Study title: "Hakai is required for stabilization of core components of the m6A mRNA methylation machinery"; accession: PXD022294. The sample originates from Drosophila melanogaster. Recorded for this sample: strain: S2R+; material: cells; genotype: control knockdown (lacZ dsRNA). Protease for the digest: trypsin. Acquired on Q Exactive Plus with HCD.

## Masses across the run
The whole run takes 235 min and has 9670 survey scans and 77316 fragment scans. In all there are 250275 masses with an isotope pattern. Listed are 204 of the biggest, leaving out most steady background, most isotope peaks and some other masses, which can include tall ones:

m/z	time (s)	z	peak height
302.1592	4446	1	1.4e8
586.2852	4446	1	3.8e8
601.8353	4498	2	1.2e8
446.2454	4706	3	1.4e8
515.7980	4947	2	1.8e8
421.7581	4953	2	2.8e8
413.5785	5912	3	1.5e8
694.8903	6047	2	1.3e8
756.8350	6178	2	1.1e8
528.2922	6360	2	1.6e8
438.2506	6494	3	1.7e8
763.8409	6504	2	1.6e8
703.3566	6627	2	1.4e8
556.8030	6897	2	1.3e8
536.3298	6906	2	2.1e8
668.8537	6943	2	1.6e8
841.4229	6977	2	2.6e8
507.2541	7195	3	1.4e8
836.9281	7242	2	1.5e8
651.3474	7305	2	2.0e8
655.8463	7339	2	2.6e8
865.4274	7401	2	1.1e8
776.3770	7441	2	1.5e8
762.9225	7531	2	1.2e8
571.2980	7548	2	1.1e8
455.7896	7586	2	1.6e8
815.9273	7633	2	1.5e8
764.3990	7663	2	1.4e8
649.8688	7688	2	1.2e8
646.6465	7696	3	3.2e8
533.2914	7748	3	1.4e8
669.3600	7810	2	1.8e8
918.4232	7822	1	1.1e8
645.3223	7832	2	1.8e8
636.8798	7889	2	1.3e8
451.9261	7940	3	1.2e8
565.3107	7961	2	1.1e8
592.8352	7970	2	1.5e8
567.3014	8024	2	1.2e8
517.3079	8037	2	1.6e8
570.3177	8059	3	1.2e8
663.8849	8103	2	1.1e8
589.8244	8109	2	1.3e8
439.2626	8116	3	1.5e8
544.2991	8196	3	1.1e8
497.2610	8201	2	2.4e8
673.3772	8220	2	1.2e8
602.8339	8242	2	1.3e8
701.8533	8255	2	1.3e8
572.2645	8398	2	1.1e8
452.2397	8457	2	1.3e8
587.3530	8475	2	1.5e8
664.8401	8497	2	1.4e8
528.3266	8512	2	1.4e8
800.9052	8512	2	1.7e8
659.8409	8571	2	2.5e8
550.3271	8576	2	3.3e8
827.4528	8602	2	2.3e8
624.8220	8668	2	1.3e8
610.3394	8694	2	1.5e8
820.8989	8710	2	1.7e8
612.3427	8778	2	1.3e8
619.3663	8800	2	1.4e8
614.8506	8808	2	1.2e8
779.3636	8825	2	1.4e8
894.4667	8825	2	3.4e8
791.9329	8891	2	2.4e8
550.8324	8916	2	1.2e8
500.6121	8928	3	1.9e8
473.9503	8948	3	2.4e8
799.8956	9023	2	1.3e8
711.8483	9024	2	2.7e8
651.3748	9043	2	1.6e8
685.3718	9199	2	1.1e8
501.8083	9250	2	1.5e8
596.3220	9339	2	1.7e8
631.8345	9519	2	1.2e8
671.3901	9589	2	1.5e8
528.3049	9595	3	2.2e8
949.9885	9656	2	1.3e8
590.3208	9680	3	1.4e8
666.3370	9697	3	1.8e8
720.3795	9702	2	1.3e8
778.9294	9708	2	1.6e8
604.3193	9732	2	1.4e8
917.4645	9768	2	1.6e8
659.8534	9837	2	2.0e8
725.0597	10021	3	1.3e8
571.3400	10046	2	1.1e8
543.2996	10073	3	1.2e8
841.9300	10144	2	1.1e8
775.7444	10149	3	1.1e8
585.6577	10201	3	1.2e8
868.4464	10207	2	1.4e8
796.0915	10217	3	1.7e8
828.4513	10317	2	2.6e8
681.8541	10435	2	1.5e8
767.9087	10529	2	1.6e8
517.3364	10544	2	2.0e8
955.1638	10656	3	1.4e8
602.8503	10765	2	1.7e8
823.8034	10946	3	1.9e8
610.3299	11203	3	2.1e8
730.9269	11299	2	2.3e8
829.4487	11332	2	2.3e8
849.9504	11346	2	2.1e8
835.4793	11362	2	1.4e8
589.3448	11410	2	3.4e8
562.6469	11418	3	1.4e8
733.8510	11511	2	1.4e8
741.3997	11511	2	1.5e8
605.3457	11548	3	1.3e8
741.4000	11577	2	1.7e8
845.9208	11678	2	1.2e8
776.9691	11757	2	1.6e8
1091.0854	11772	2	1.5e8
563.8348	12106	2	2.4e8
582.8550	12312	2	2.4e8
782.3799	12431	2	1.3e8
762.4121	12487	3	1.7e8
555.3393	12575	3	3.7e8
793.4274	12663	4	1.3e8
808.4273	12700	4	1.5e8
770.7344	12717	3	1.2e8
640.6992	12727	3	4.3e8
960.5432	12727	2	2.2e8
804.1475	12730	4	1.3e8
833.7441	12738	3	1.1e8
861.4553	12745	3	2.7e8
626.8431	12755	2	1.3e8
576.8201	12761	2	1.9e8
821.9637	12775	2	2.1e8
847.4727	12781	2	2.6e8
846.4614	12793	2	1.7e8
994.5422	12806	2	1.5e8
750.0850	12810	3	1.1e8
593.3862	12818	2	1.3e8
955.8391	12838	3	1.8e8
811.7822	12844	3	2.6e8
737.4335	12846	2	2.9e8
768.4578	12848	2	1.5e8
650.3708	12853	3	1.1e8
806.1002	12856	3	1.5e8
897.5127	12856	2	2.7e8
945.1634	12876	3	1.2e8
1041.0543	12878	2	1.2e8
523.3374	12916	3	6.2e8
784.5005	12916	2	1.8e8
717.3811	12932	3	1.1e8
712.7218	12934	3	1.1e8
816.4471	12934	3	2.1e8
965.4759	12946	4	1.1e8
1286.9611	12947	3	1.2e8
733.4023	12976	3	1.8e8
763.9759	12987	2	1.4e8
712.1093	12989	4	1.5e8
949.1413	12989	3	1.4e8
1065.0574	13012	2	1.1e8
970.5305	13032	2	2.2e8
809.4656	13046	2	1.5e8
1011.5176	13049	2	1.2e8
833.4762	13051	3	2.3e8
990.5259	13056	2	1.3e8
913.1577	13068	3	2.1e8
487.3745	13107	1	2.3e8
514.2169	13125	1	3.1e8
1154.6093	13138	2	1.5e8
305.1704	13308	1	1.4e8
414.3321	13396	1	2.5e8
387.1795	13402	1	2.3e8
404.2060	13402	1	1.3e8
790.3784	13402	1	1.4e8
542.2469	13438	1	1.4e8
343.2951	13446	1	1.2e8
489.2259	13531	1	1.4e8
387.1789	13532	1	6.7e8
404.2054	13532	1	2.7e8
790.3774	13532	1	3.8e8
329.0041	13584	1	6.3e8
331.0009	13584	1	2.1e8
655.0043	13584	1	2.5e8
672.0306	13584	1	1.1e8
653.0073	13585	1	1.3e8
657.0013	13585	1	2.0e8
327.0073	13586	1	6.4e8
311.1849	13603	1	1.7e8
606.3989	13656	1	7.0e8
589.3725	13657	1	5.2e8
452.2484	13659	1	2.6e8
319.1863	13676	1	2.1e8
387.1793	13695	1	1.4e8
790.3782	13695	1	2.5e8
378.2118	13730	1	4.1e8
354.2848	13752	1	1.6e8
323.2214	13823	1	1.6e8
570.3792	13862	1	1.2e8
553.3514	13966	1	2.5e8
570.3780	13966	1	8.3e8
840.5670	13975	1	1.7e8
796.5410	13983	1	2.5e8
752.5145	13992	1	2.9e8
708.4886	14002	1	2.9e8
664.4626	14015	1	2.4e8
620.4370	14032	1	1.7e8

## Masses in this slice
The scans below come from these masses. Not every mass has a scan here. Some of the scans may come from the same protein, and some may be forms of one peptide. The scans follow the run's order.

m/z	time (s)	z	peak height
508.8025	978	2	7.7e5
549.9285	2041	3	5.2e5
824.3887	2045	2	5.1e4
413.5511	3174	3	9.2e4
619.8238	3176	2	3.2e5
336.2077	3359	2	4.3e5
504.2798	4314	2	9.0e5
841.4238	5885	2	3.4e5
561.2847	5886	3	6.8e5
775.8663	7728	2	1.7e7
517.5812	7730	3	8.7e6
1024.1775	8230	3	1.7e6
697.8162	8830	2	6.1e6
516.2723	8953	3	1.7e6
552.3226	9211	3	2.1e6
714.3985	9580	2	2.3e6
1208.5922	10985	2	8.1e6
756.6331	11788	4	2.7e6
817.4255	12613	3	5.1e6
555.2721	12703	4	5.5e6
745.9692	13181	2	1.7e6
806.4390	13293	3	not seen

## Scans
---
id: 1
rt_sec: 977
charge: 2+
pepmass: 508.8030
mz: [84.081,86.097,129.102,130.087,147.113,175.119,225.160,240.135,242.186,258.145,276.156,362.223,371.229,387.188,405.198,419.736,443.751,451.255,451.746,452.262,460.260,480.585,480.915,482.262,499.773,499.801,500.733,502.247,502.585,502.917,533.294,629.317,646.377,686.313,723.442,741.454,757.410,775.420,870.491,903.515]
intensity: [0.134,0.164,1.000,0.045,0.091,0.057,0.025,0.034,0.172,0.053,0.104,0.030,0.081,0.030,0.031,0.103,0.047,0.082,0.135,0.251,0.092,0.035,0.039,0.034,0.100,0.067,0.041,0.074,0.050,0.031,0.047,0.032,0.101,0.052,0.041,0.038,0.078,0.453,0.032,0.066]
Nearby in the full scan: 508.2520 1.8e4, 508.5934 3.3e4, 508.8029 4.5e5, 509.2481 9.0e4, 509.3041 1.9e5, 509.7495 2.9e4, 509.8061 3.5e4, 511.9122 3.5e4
Peak labels: 147.113 is y1 +K, 276.156 is y2 +E, 405.198 is y3 +E, 533.294 is y4 +K, 646.377 is y5 +L, 775.420 is y6 +E, 903.515 is y7 +K, 452.262 is y7(2+), 242.186 is b2 +LK, 371.229 is b3 +E, 741.454 is b6 +LKE, 870.491 is b7 +E, 129.102 is y1-H2O, 130.087 is y1-NH3, 258.145 is y2-H2O, 387.188 is y3-H2O, 757.410 is y6-H2O, 443.751 is y7-NH3(2+), 225.160 is b2-NH3, 723.442 is b6-H2O, 362.223 is b6-H2O(2+), 499.801 is prec-H2O(2+), 84.081 is K-NH3 immonium, 86.097 is L/I immonium
Proposed sequence: LKELKEEK (prob. 99%)
Source protein: CAAX prenyl protease (ste24a, Q7K172)

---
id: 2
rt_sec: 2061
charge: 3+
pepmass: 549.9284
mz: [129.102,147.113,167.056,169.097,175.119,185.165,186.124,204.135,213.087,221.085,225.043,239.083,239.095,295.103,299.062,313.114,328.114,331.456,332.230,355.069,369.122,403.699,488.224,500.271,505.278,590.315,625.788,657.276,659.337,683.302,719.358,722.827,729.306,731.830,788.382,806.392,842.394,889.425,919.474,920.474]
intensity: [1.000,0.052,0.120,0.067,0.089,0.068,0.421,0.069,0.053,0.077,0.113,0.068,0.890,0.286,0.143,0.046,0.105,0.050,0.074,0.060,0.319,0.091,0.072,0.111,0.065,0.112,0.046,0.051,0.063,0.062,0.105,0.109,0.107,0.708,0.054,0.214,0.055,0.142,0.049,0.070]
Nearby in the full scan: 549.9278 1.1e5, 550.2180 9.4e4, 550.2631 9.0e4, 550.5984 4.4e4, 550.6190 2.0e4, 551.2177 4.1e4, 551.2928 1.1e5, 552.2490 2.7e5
Peak labels: 147.113 is y1 +K, 204.135 is y2 +G, 332.230 is y3 +K, 590.315 is y5 +EE, 719.358 is y6 +E, 806.392 is y7 +S, 403.699 is y7(2+), 919.474 is y8 +L, 625.788 is y11(2+) +DSE, 683.302 is y12(2+) +D, 731.830 is y13(2+) +P, 488.224 is y13(3+), 186.124 is b2 +GK, 729.306 is b7, 842.394 is b8 +L, 722.827 is b13(2+), 129.102 is y1-H2O, 788.382 is y7-H2O, 169.097 is b2-NH3, 328.114 is internal PDD, 657.276 is internal PDDSEL
Proposed sequence: GKPDDSELSEEEKGK (prob. 99%)
Source protein: CAAX prenyl protease (ste24a, Q7K172)

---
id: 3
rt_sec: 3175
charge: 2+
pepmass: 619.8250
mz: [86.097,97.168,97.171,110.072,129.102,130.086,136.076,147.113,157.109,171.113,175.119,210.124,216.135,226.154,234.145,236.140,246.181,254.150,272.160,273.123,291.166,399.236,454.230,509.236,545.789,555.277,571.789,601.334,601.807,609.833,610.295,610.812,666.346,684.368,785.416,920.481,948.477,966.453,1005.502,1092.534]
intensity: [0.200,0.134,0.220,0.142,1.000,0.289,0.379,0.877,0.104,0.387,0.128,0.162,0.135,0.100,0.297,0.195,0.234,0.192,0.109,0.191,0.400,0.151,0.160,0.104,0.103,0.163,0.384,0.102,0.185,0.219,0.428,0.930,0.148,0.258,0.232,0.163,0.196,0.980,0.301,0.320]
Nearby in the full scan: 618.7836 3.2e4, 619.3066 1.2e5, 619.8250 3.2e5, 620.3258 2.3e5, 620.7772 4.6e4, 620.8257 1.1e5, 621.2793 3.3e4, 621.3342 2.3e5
Peak labels: 147.113 is y1 +K, 234.145 is y2 +S, 291.166 is y3 +G, 454.230 is y4 +Y, 555.277 is y5 +T, 399.236 is b3 +RIE, 684.368 is b6 +VGE, 785.416 is b7 +T, 948.477 is b8 +Y, 1005.502 is b9 +G, 1092.534 is b10 +S, 129.102 is y1-H2O, 130.086 is y1-NH3, 216.135 is y2-H2O, 920.481 is a8, 610.812 is prec-H2O(2+), 86.097 is L/I immonium, 136.076 is Y immonium
Proposed sequence: RIEVGETYGSK (prob. 99%)
Source protein: ATP-dependent RNA helicase DHX15 homolog (Dhx15, Q7K3M5)

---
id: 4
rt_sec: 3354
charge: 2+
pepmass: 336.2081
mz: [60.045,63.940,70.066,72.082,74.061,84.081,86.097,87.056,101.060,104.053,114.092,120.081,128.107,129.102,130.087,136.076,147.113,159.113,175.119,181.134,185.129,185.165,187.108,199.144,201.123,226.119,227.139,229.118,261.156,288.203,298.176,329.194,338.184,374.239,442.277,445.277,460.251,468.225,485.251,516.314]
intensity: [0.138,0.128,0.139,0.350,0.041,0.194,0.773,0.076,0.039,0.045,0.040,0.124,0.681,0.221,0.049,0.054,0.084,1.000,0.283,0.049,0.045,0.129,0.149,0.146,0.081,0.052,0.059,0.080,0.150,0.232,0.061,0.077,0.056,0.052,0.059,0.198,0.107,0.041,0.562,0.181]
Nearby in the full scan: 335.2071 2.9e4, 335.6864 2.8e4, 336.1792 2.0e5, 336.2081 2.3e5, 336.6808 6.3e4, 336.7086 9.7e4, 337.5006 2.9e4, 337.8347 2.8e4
Peak labels: none
Proposed sequence: no reliable match

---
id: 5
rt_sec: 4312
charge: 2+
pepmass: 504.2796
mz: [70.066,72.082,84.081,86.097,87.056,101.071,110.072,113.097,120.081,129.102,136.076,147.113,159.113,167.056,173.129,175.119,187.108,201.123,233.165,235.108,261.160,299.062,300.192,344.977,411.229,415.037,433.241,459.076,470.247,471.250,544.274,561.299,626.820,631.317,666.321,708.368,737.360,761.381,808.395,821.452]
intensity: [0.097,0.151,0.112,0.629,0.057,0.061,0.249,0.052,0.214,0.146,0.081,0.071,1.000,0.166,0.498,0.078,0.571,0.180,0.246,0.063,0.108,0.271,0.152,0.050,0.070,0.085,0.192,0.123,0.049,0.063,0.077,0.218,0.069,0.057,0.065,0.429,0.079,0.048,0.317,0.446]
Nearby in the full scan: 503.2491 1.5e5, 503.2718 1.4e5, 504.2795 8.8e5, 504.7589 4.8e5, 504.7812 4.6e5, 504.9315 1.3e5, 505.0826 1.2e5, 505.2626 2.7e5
Peak labels: 147.113 is y1 +K, 433.241 is y4 +GQT, 561.299 is y5 +Q, 708.368 is y6 +F, 821.452 is y7 +L, 411.229 is y7(2+), 187.108 is b2 +SV, 300.192 is b3 +L, 129.102 is y1-H2O, 544.274 is y5-NH3, 159.113 is a2, 233.165 is internal LF-CO, 261.160 is internal LF, 72.082 is V immonium, 84.081 is K-NH3 immonium, 86.097 is L/I immonium, 101.071 is Q immonium, 120.081 is F immonium
Proposed sequence: SVLFQGQTK (prob. 99%)
Source protein: RE21095p (GstE6, Q7JZM3)

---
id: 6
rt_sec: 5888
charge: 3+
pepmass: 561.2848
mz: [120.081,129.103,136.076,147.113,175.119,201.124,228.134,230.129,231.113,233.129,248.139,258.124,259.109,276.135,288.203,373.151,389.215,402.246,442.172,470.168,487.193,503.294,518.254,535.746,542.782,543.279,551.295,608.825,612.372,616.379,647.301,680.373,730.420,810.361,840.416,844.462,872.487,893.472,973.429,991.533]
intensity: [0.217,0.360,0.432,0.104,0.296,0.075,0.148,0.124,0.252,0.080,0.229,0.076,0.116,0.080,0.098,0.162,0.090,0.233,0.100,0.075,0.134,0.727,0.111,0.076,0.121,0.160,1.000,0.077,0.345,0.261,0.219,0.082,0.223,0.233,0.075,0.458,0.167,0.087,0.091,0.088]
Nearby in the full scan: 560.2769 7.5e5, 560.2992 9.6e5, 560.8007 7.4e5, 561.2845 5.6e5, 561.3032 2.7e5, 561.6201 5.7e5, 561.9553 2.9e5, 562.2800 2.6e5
Peak labels: 147.113 is y1 +K, 389.215 is y4 +ANG, 518.254 is y5 +E, 647.301 is y6 +E, 810.361 is y7 +Y, 973.429 is y8 +Y, 535.746 is y9(2+) +P, 612.372 is b5, 872.487 is b7 +PY, 129.103 is y1-H2O, 136.076 is Y immonium
Proposed sequence: KLEQLPYYEEANGK (prob. 99%)
Source protein: RE21095p (GstE6, Q7JZM3)
Looks chimeric with: QFNNITNLR/2 at m/z 560.30, with 175.119 is y1, 276.135 is b2, 288.203 is y2, 402.246 is y3, 503.294 is y4, 616.379 is y5, 730.420 is y6, 844.462 is y7, 991.533 is y8

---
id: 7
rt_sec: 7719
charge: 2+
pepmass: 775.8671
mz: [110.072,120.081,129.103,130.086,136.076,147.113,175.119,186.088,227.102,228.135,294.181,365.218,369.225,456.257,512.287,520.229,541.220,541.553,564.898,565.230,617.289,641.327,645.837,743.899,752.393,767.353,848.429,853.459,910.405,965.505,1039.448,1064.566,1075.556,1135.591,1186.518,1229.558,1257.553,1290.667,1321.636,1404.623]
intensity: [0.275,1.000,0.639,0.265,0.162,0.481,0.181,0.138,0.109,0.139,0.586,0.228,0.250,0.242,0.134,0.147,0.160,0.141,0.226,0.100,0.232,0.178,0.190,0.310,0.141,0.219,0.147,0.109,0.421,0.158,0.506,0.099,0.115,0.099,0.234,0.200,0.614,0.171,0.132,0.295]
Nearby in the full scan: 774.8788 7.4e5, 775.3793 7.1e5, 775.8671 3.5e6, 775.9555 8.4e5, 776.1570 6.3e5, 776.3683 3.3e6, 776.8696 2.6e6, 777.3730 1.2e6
Peak labels: 147.113 is y1 +K, 294.181 is y2 +F, 365.218 is y3 +A, 512.287 is y4 +F, 641.327 is y5 +E, 910.405 is b7, 1039.448 is b8 +E, 520.229 is b8(2+), 1186.518 is b9 +F, 1257.553 is b10 +A, 1404.623 is b11 +F, 129.103 is y1-H2O, 130.086 is y1-NH3, 1229.558 is y10-H2O, 767.353 is prec-NH3(2+), 120.081 is F immonium, 136.076 is Y immonium
Proposed sequence: RFEYQADEFAFK (prob. 90%)
Source protein: CAAX prenyl protease (ste24a, Q7K172)

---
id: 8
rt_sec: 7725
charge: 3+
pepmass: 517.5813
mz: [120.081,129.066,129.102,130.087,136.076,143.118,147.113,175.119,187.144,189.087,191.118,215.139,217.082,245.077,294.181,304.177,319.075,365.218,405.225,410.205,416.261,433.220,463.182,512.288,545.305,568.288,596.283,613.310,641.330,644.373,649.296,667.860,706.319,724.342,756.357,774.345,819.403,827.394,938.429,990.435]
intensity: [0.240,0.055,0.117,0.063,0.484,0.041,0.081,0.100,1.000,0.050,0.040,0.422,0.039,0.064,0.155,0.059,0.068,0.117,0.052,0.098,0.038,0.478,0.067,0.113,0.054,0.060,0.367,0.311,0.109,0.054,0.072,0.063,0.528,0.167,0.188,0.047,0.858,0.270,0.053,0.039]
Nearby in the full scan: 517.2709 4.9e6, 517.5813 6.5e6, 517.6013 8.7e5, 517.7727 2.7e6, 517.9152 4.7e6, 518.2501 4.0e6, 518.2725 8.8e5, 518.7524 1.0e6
The same neutral mass as scan 7, in a different charge state and at about the same time. Shared peaks include scan 7's y1, y2, y3, y4 and y5.
Peak labels: 147.113 is y1 +K, 294.181 is y2 +F, 365.218 is y3 +A, 512.288 is y4 +F, 641.330 is y5 +E, 756.357 is y6 +D, 827.394 is y7 +A, 304.177 is b2 +RF, 433.220 is b3 +E, 596.283 is b4 +Y, 724.342 is b5 +Q, 129.102 is y1-H2O, 130.087 is y1-NH3, 938.429 is y8-NH3, 405.225 is a3, 568.288 is a4, 217.082 is internal DE-CO, 245.077 is internal DE, 463.182 is internal ADEF, 120.081 is F immonium, 136.076 is Y immonium
Proposed sequence: RFEYQADEFAFK (prob. 99%)
Source protein: CAAX prenyl protease (ste24a, Q7K172)

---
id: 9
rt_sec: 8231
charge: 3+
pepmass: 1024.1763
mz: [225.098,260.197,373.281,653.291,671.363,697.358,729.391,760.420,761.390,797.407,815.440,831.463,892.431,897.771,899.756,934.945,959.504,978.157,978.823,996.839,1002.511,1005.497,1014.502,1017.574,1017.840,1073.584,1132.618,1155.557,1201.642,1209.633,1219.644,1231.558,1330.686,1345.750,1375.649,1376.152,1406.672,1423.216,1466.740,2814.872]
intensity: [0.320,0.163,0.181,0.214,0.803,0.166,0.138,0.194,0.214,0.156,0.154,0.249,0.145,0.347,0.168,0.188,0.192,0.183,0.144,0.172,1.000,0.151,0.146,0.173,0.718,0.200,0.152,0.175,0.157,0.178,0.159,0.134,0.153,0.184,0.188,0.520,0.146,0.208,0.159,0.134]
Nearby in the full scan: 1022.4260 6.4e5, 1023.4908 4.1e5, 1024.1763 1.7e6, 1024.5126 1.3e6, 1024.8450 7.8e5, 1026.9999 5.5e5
Peak labels: none
Proposed sequence: no confident match

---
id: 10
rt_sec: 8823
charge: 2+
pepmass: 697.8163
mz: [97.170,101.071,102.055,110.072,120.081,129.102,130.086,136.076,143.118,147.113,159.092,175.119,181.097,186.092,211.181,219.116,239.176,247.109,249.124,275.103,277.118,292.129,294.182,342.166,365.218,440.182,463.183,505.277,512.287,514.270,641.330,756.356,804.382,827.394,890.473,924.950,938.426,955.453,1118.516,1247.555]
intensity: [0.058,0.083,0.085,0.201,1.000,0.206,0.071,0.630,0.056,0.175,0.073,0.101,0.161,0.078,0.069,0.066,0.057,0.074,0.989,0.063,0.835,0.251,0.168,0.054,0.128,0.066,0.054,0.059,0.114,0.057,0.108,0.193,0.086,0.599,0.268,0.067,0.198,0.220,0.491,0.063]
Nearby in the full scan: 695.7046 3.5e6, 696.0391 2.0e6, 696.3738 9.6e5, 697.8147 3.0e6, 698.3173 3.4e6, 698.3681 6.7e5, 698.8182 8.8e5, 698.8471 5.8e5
Against scan 7, this peptide measures about 156.10 Da lighter. The peaks in common include scan 7's y1, y2, y3, y4 and y5.
Peak labels: 147.113 is y1 +K, 294.182 is y2 +F, 365.218 is y3 +A, 512.287 is y4 +F, 641.330 is y5 +E, 756.356 is y6 +D, 827.394 is y7 +A, 955.453 is y8 +Q, 1118.516 is y9 +Y, 1247.555 is y10 +E, 277.118 is b2 +FE, 440.182 is b3 +Y, 129.102 is y1-H2O, 130.086 is y1-NH3, 938.426 is y8-NH3, 249.124 is a2, 292.129 is internal YQ, 463.183 is internal ADEF, 101.071 is Q immonium, 102.055 is E immonium, 120.081 is F immonium, 136.076 is Y immonium
Proposed sequence: FEYQADEFAFK (prob. 99%)
Source protein: CAAX prenyl protease (ste24a, Q7K172)

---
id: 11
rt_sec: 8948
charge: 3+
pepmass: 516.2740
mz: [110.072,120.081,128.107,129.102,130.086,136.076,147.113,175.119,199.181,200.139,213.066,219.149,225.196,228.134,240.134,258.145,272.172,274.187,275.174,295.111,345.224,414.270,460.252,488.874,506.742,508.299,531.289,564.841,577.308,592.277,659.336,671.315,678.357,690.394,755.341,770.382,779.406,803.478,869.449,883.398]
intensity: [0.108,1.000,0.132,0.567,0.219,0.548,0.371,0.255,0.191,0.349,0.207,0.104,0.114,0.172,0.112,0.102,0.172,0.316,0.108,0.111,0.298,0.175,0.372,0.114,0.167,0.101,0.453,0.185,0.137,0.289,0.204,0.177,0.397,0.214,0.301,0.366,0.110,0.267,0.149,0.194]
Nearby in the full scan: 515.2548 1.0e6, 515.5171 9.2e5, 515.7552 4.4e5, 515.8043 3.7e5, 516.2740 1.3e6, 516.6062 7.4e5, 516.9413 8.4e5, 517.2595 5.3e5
Peak labels: 175.119 is y1 +R, 345.224 is y3 +GI, 460.252 is y4 +N[+0.9840], 531.289 is y5 +A, 678.357 is y6 +F, 671.315 is b6, 770.382 is b7 +V, 869.449 is b8 +V, 110.072 is H immonium, 120.081 is F immonium
Proposed sequence: LHFESGVVFAN[+0.9840]GIR (prob. 99%)
Source protein: RE21095p (GstE6, Q7JZM3)

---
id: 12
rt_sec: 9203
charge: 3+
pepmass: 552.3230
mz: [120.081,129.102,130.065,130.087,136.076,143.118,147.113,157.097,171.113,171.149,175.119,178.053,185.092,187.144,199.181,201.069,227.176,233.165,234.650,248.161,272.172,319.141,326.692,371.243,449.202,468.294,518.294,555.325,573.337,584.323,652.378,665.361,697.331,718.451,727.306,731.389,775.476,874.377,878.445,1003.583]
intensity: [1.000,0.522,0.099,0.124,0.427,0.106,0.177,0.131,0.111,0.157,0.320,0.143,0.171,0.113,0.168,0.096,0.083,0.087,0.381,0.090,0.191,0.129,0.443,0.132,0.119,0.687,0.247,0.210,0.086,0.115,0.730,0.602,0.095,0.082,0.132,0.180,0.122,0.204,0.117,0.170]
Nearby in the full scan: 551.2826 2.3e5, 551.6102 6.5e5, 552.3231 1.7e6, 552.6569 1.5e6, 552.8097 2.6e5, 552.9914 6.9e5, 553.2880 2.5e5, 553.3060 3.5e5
Peak labels: 175.119 is y1 +R, 371.243 is y3 +PV, 468.294 is y4 +P, 234.650 is y4(2+), 555.325 is y5 +S, 652.378 is y6 +P, 326.692 is y6(2+), 718.451 is b6, 775.476 is b7 +G, 1003.583 is b9 +LD, 449.202 is internal YGLD, 136.076 is Y immonium
Proposed sequence: VKLTLYGLDPSPPVR (prob. 98%)
Source protein: RE21095p (GstE6, Q7JZM3)

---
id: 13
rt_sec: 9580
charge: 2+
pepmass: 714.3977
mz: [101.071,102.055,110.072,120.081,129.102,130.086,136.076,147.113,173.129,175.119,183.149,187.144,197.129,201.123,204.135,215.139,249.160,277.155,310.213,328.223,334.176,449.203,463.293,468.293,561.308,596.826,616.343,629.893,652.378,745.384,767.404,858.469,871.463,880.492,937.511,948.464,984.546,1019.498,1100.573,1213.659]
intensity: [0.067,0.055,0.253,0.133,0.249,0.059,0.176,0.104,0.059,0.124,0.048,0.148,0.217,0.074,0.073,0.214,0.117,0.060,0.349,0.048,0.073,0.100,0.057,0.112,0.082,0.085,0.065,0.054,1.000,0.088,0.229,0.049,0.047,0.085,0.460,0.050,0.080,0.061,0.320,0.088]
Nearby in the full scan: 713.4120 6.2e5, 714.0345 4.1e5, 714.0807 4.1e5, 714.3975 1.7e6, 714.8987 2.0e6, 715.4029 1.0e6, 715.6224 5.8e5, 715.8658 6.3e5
Compared with scan 12, the neutral mass is about 227.17 Da lighter. The peaks in common include scan 12's y1, y4 and y6.
Peak labels: 175.119 is y1 +R, 468.293 is y4 +PPV, 652.378 is y6 +PS, 767.404 is y7 +D, 880.492 is y8 +L, 937.511 is y9 +G, 1100.573 is y10 +Y, 1213.659 is y11 +L, 215.139 is b2 +LT, 328.223 is b3 +L, 197.129 is b2-H2O, 310.213 is b3-H2O, 187.144 is a2, 249.160 is internal LY-CO, 277.155 is internal LY, 334.176 is internal LYG, 449.203 is internal YGLD, 136.076 is Y immonium
Proposed sequence: LTLYGLDPSPPVR (prob. 99%)
Source protein: RE21095p (GstE6, Q7JZM3)
Looks chimeric with: TRVDGLQTLHAIC[+125.0477]FGAQGK/3 at m/z 714.04, with 147.113 is y1, 204.135 is y2, 871.463 is b8, 948.464 is y8, 984.546 is b9, 1019.498 is y9

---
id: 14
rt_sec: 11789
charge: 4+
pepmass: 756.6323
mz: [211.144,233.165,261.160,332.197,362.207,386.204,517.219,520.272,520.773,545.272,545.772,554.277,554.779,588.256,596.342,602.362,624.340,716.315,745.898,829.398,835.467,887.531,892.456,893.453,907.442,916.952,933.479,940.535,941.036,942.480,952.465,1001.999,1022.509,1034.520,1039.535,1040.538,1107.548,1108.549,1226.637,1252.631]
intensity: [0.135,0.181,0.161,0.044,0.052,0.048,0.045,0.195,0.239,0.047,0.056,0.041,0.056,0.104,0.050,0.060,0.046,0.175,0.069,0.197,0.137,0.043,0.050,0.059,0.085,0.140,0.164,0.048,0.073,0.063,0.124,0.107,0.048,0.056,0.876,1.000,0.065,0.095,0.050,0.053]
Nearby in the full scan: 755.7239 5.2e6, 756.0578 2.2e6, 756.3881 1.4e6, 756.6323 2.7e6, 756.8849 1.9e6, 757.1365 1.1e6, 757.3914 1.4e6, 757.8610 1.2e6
Peak labels: none
Proposed sequence: no confident match

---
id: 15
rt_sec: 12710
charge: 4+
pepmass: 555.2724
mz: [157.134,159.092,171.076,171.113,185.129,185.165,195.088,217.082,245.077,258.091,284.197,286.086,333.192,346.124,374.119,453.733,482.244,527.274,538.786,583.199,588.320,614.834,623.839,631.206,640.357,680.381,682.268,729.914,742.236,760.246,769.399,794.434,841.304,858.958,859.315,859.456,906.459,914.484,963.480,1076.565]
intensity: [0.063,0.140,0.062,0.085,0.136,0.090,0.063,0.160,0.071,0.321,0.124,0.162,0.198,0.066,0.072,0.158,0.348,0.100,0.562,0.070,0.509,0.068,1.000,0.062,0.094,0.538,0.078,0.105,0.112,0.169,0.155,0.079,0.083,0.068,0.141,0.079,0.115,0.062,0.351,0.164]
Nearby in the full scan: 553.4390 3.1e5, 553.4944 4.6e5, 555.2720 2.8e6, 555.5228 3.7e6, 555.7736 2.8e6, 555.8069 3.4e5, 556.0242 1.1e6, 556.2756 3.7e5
Peak labels: 333.192 is y2 +WK, 527.274 is y4 +GH, 640.357 is y5 +L, 769.399 is y6 +E, 906.459 is y7 +H, 453.733 is y7(2+), 963.480 is y8 +G, 482.244 is y8(2+), 1076.565 is y9 +L, 538.786 is y9(2+), 588.320 is y10(2+) +V, 623.839 is y11(2+) +A, 680.381 is y12(2+) +L, 729.914 is y13(2+) +V, 794.434 is y14(2+) +E, 858.958 is y15(2+) +E, 286.086 is b2 +GC[+125.0477], 631.206 is b5 +TDE, 760.246 is b6 +E, 859.315 is b7 +V, 614.834 is y11-H2O(2+), 742.236 is b6-H2O, 841.304 is b7-H2O, 258.091 is a2, 157.134 is internal LA-CO, 171.113 is internal AV, 185.129 is internal LA, 195.088 is internal GH, 217.082 is internal TD, 245.077 is internal DE, 284.197 is internal VLA, 346.124 is internal TDE, 374.119 is internal DEE, 159.092 is W immonium, 859.456 is y15(2+) isotope
Proposed sequence: GC[+125.0477]TDEEVLAVLGHELGHWK (prob. 99%)
Source protein: CAAX prenyl protease (ste24a, Q7K172)

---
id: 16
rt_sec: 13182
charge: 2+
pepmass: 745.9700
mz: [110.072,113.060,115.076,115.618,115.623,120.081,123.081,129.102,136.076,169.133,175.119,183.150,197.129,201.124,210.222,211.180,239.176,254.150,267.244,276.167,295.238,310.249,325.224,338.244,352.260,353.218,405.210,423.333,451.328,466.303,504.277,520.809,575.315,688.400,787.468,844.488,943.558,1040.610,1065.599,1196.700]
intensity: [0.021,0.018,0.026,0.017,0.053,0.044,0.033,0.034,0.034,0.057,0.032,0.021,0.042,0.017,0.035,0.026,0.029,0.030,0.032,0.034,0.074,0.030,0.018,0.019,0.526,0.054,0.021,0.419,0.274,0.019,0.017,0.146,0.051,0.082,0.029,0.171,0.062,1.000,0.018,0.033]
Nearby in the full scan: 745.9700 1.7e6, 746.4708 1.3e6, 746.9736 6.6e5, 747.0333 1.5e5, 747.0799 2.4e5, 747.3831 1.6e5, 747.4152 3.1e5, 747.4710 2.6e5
Peak labels: none
Proposed sequence: no confident match

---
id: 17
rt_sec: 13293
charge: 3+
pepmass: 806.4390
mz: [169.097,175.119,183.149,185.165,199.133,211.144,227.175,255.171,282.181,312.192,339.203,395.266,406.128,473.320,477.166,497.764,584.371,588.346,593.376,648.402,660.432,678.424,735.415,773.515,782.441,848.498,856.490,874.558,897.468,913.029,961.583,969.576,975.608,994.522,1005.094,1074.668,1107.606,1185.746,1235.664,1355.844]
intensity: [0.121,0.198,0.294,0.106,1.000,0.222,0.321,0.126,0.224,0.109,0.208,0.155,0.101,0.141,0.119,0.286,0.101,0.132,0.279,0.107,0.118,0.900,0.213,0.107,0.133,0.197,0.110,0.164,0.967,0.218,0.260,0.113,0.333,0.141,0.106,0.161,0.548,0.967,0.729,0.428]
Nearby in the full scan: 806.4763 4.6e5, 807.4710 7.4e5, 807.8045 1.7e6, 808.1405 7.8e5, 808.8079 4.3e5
Peak labels: none
Proposed sequence: no reliable match

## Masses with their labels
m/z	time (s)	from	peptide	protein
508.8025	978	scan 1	LKELKEEK	ste24a
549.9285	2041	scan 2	GKPDDSELSEEEKGK	ste24a
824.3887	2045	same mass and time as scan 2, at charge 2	GKPDDSELSEEEKGK	ste24a
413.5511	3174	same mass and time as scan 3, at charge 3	RIEVGETYGSK	Dhx15
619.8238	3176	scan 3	RIEVGETYGSK	Dhx15
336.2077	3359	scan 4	no label	-
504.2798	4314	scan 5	SVLFQGQTK	GstE6
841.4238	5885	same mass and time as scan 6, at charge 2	KLEQLPYYEEANGK	GstE6
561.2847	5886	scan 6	KLEQLPYYEEANGK	GstE6
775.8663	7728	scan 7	RFEYQADEFAFK	ste24a
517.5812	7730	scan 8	RFEYQADEFAFK	ste24a
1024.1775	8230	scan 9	no label	-
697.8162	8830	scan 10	FEYQADEFAFK	ste24a
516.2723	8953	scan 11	LHFESGVVFAN[+0.9840]GIR	GstE6
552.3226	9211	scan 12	VKLTLYGLDPSPPVR	GstE6
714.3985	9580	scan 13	LTLYGLDPSPPVR	GstE6
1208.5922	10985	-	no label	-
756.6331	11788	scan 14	no label	-
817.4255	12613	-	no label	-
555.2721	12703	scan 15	GC[+125.0477]TDEEVLAVLGHELGHWK	ste24a
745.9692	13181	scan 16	no label	-
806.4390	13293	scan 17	no label	-

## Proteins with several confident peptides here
- Scans 1, 2, 7, 8, 10 and 15: 5 peptides of CAAX prenyl protease (ste24a, Q7K172). These scans cover residues 279-312, 385-396 and 441-448 of its 451 residues.
- Scans 5, 6, 11, 12 and 13: 5 peptides of RE21095p (GstE6, Q7JZM3). These scans cover residues 11-25, 109-122, 127-135 and 200-213 of its 231 residues.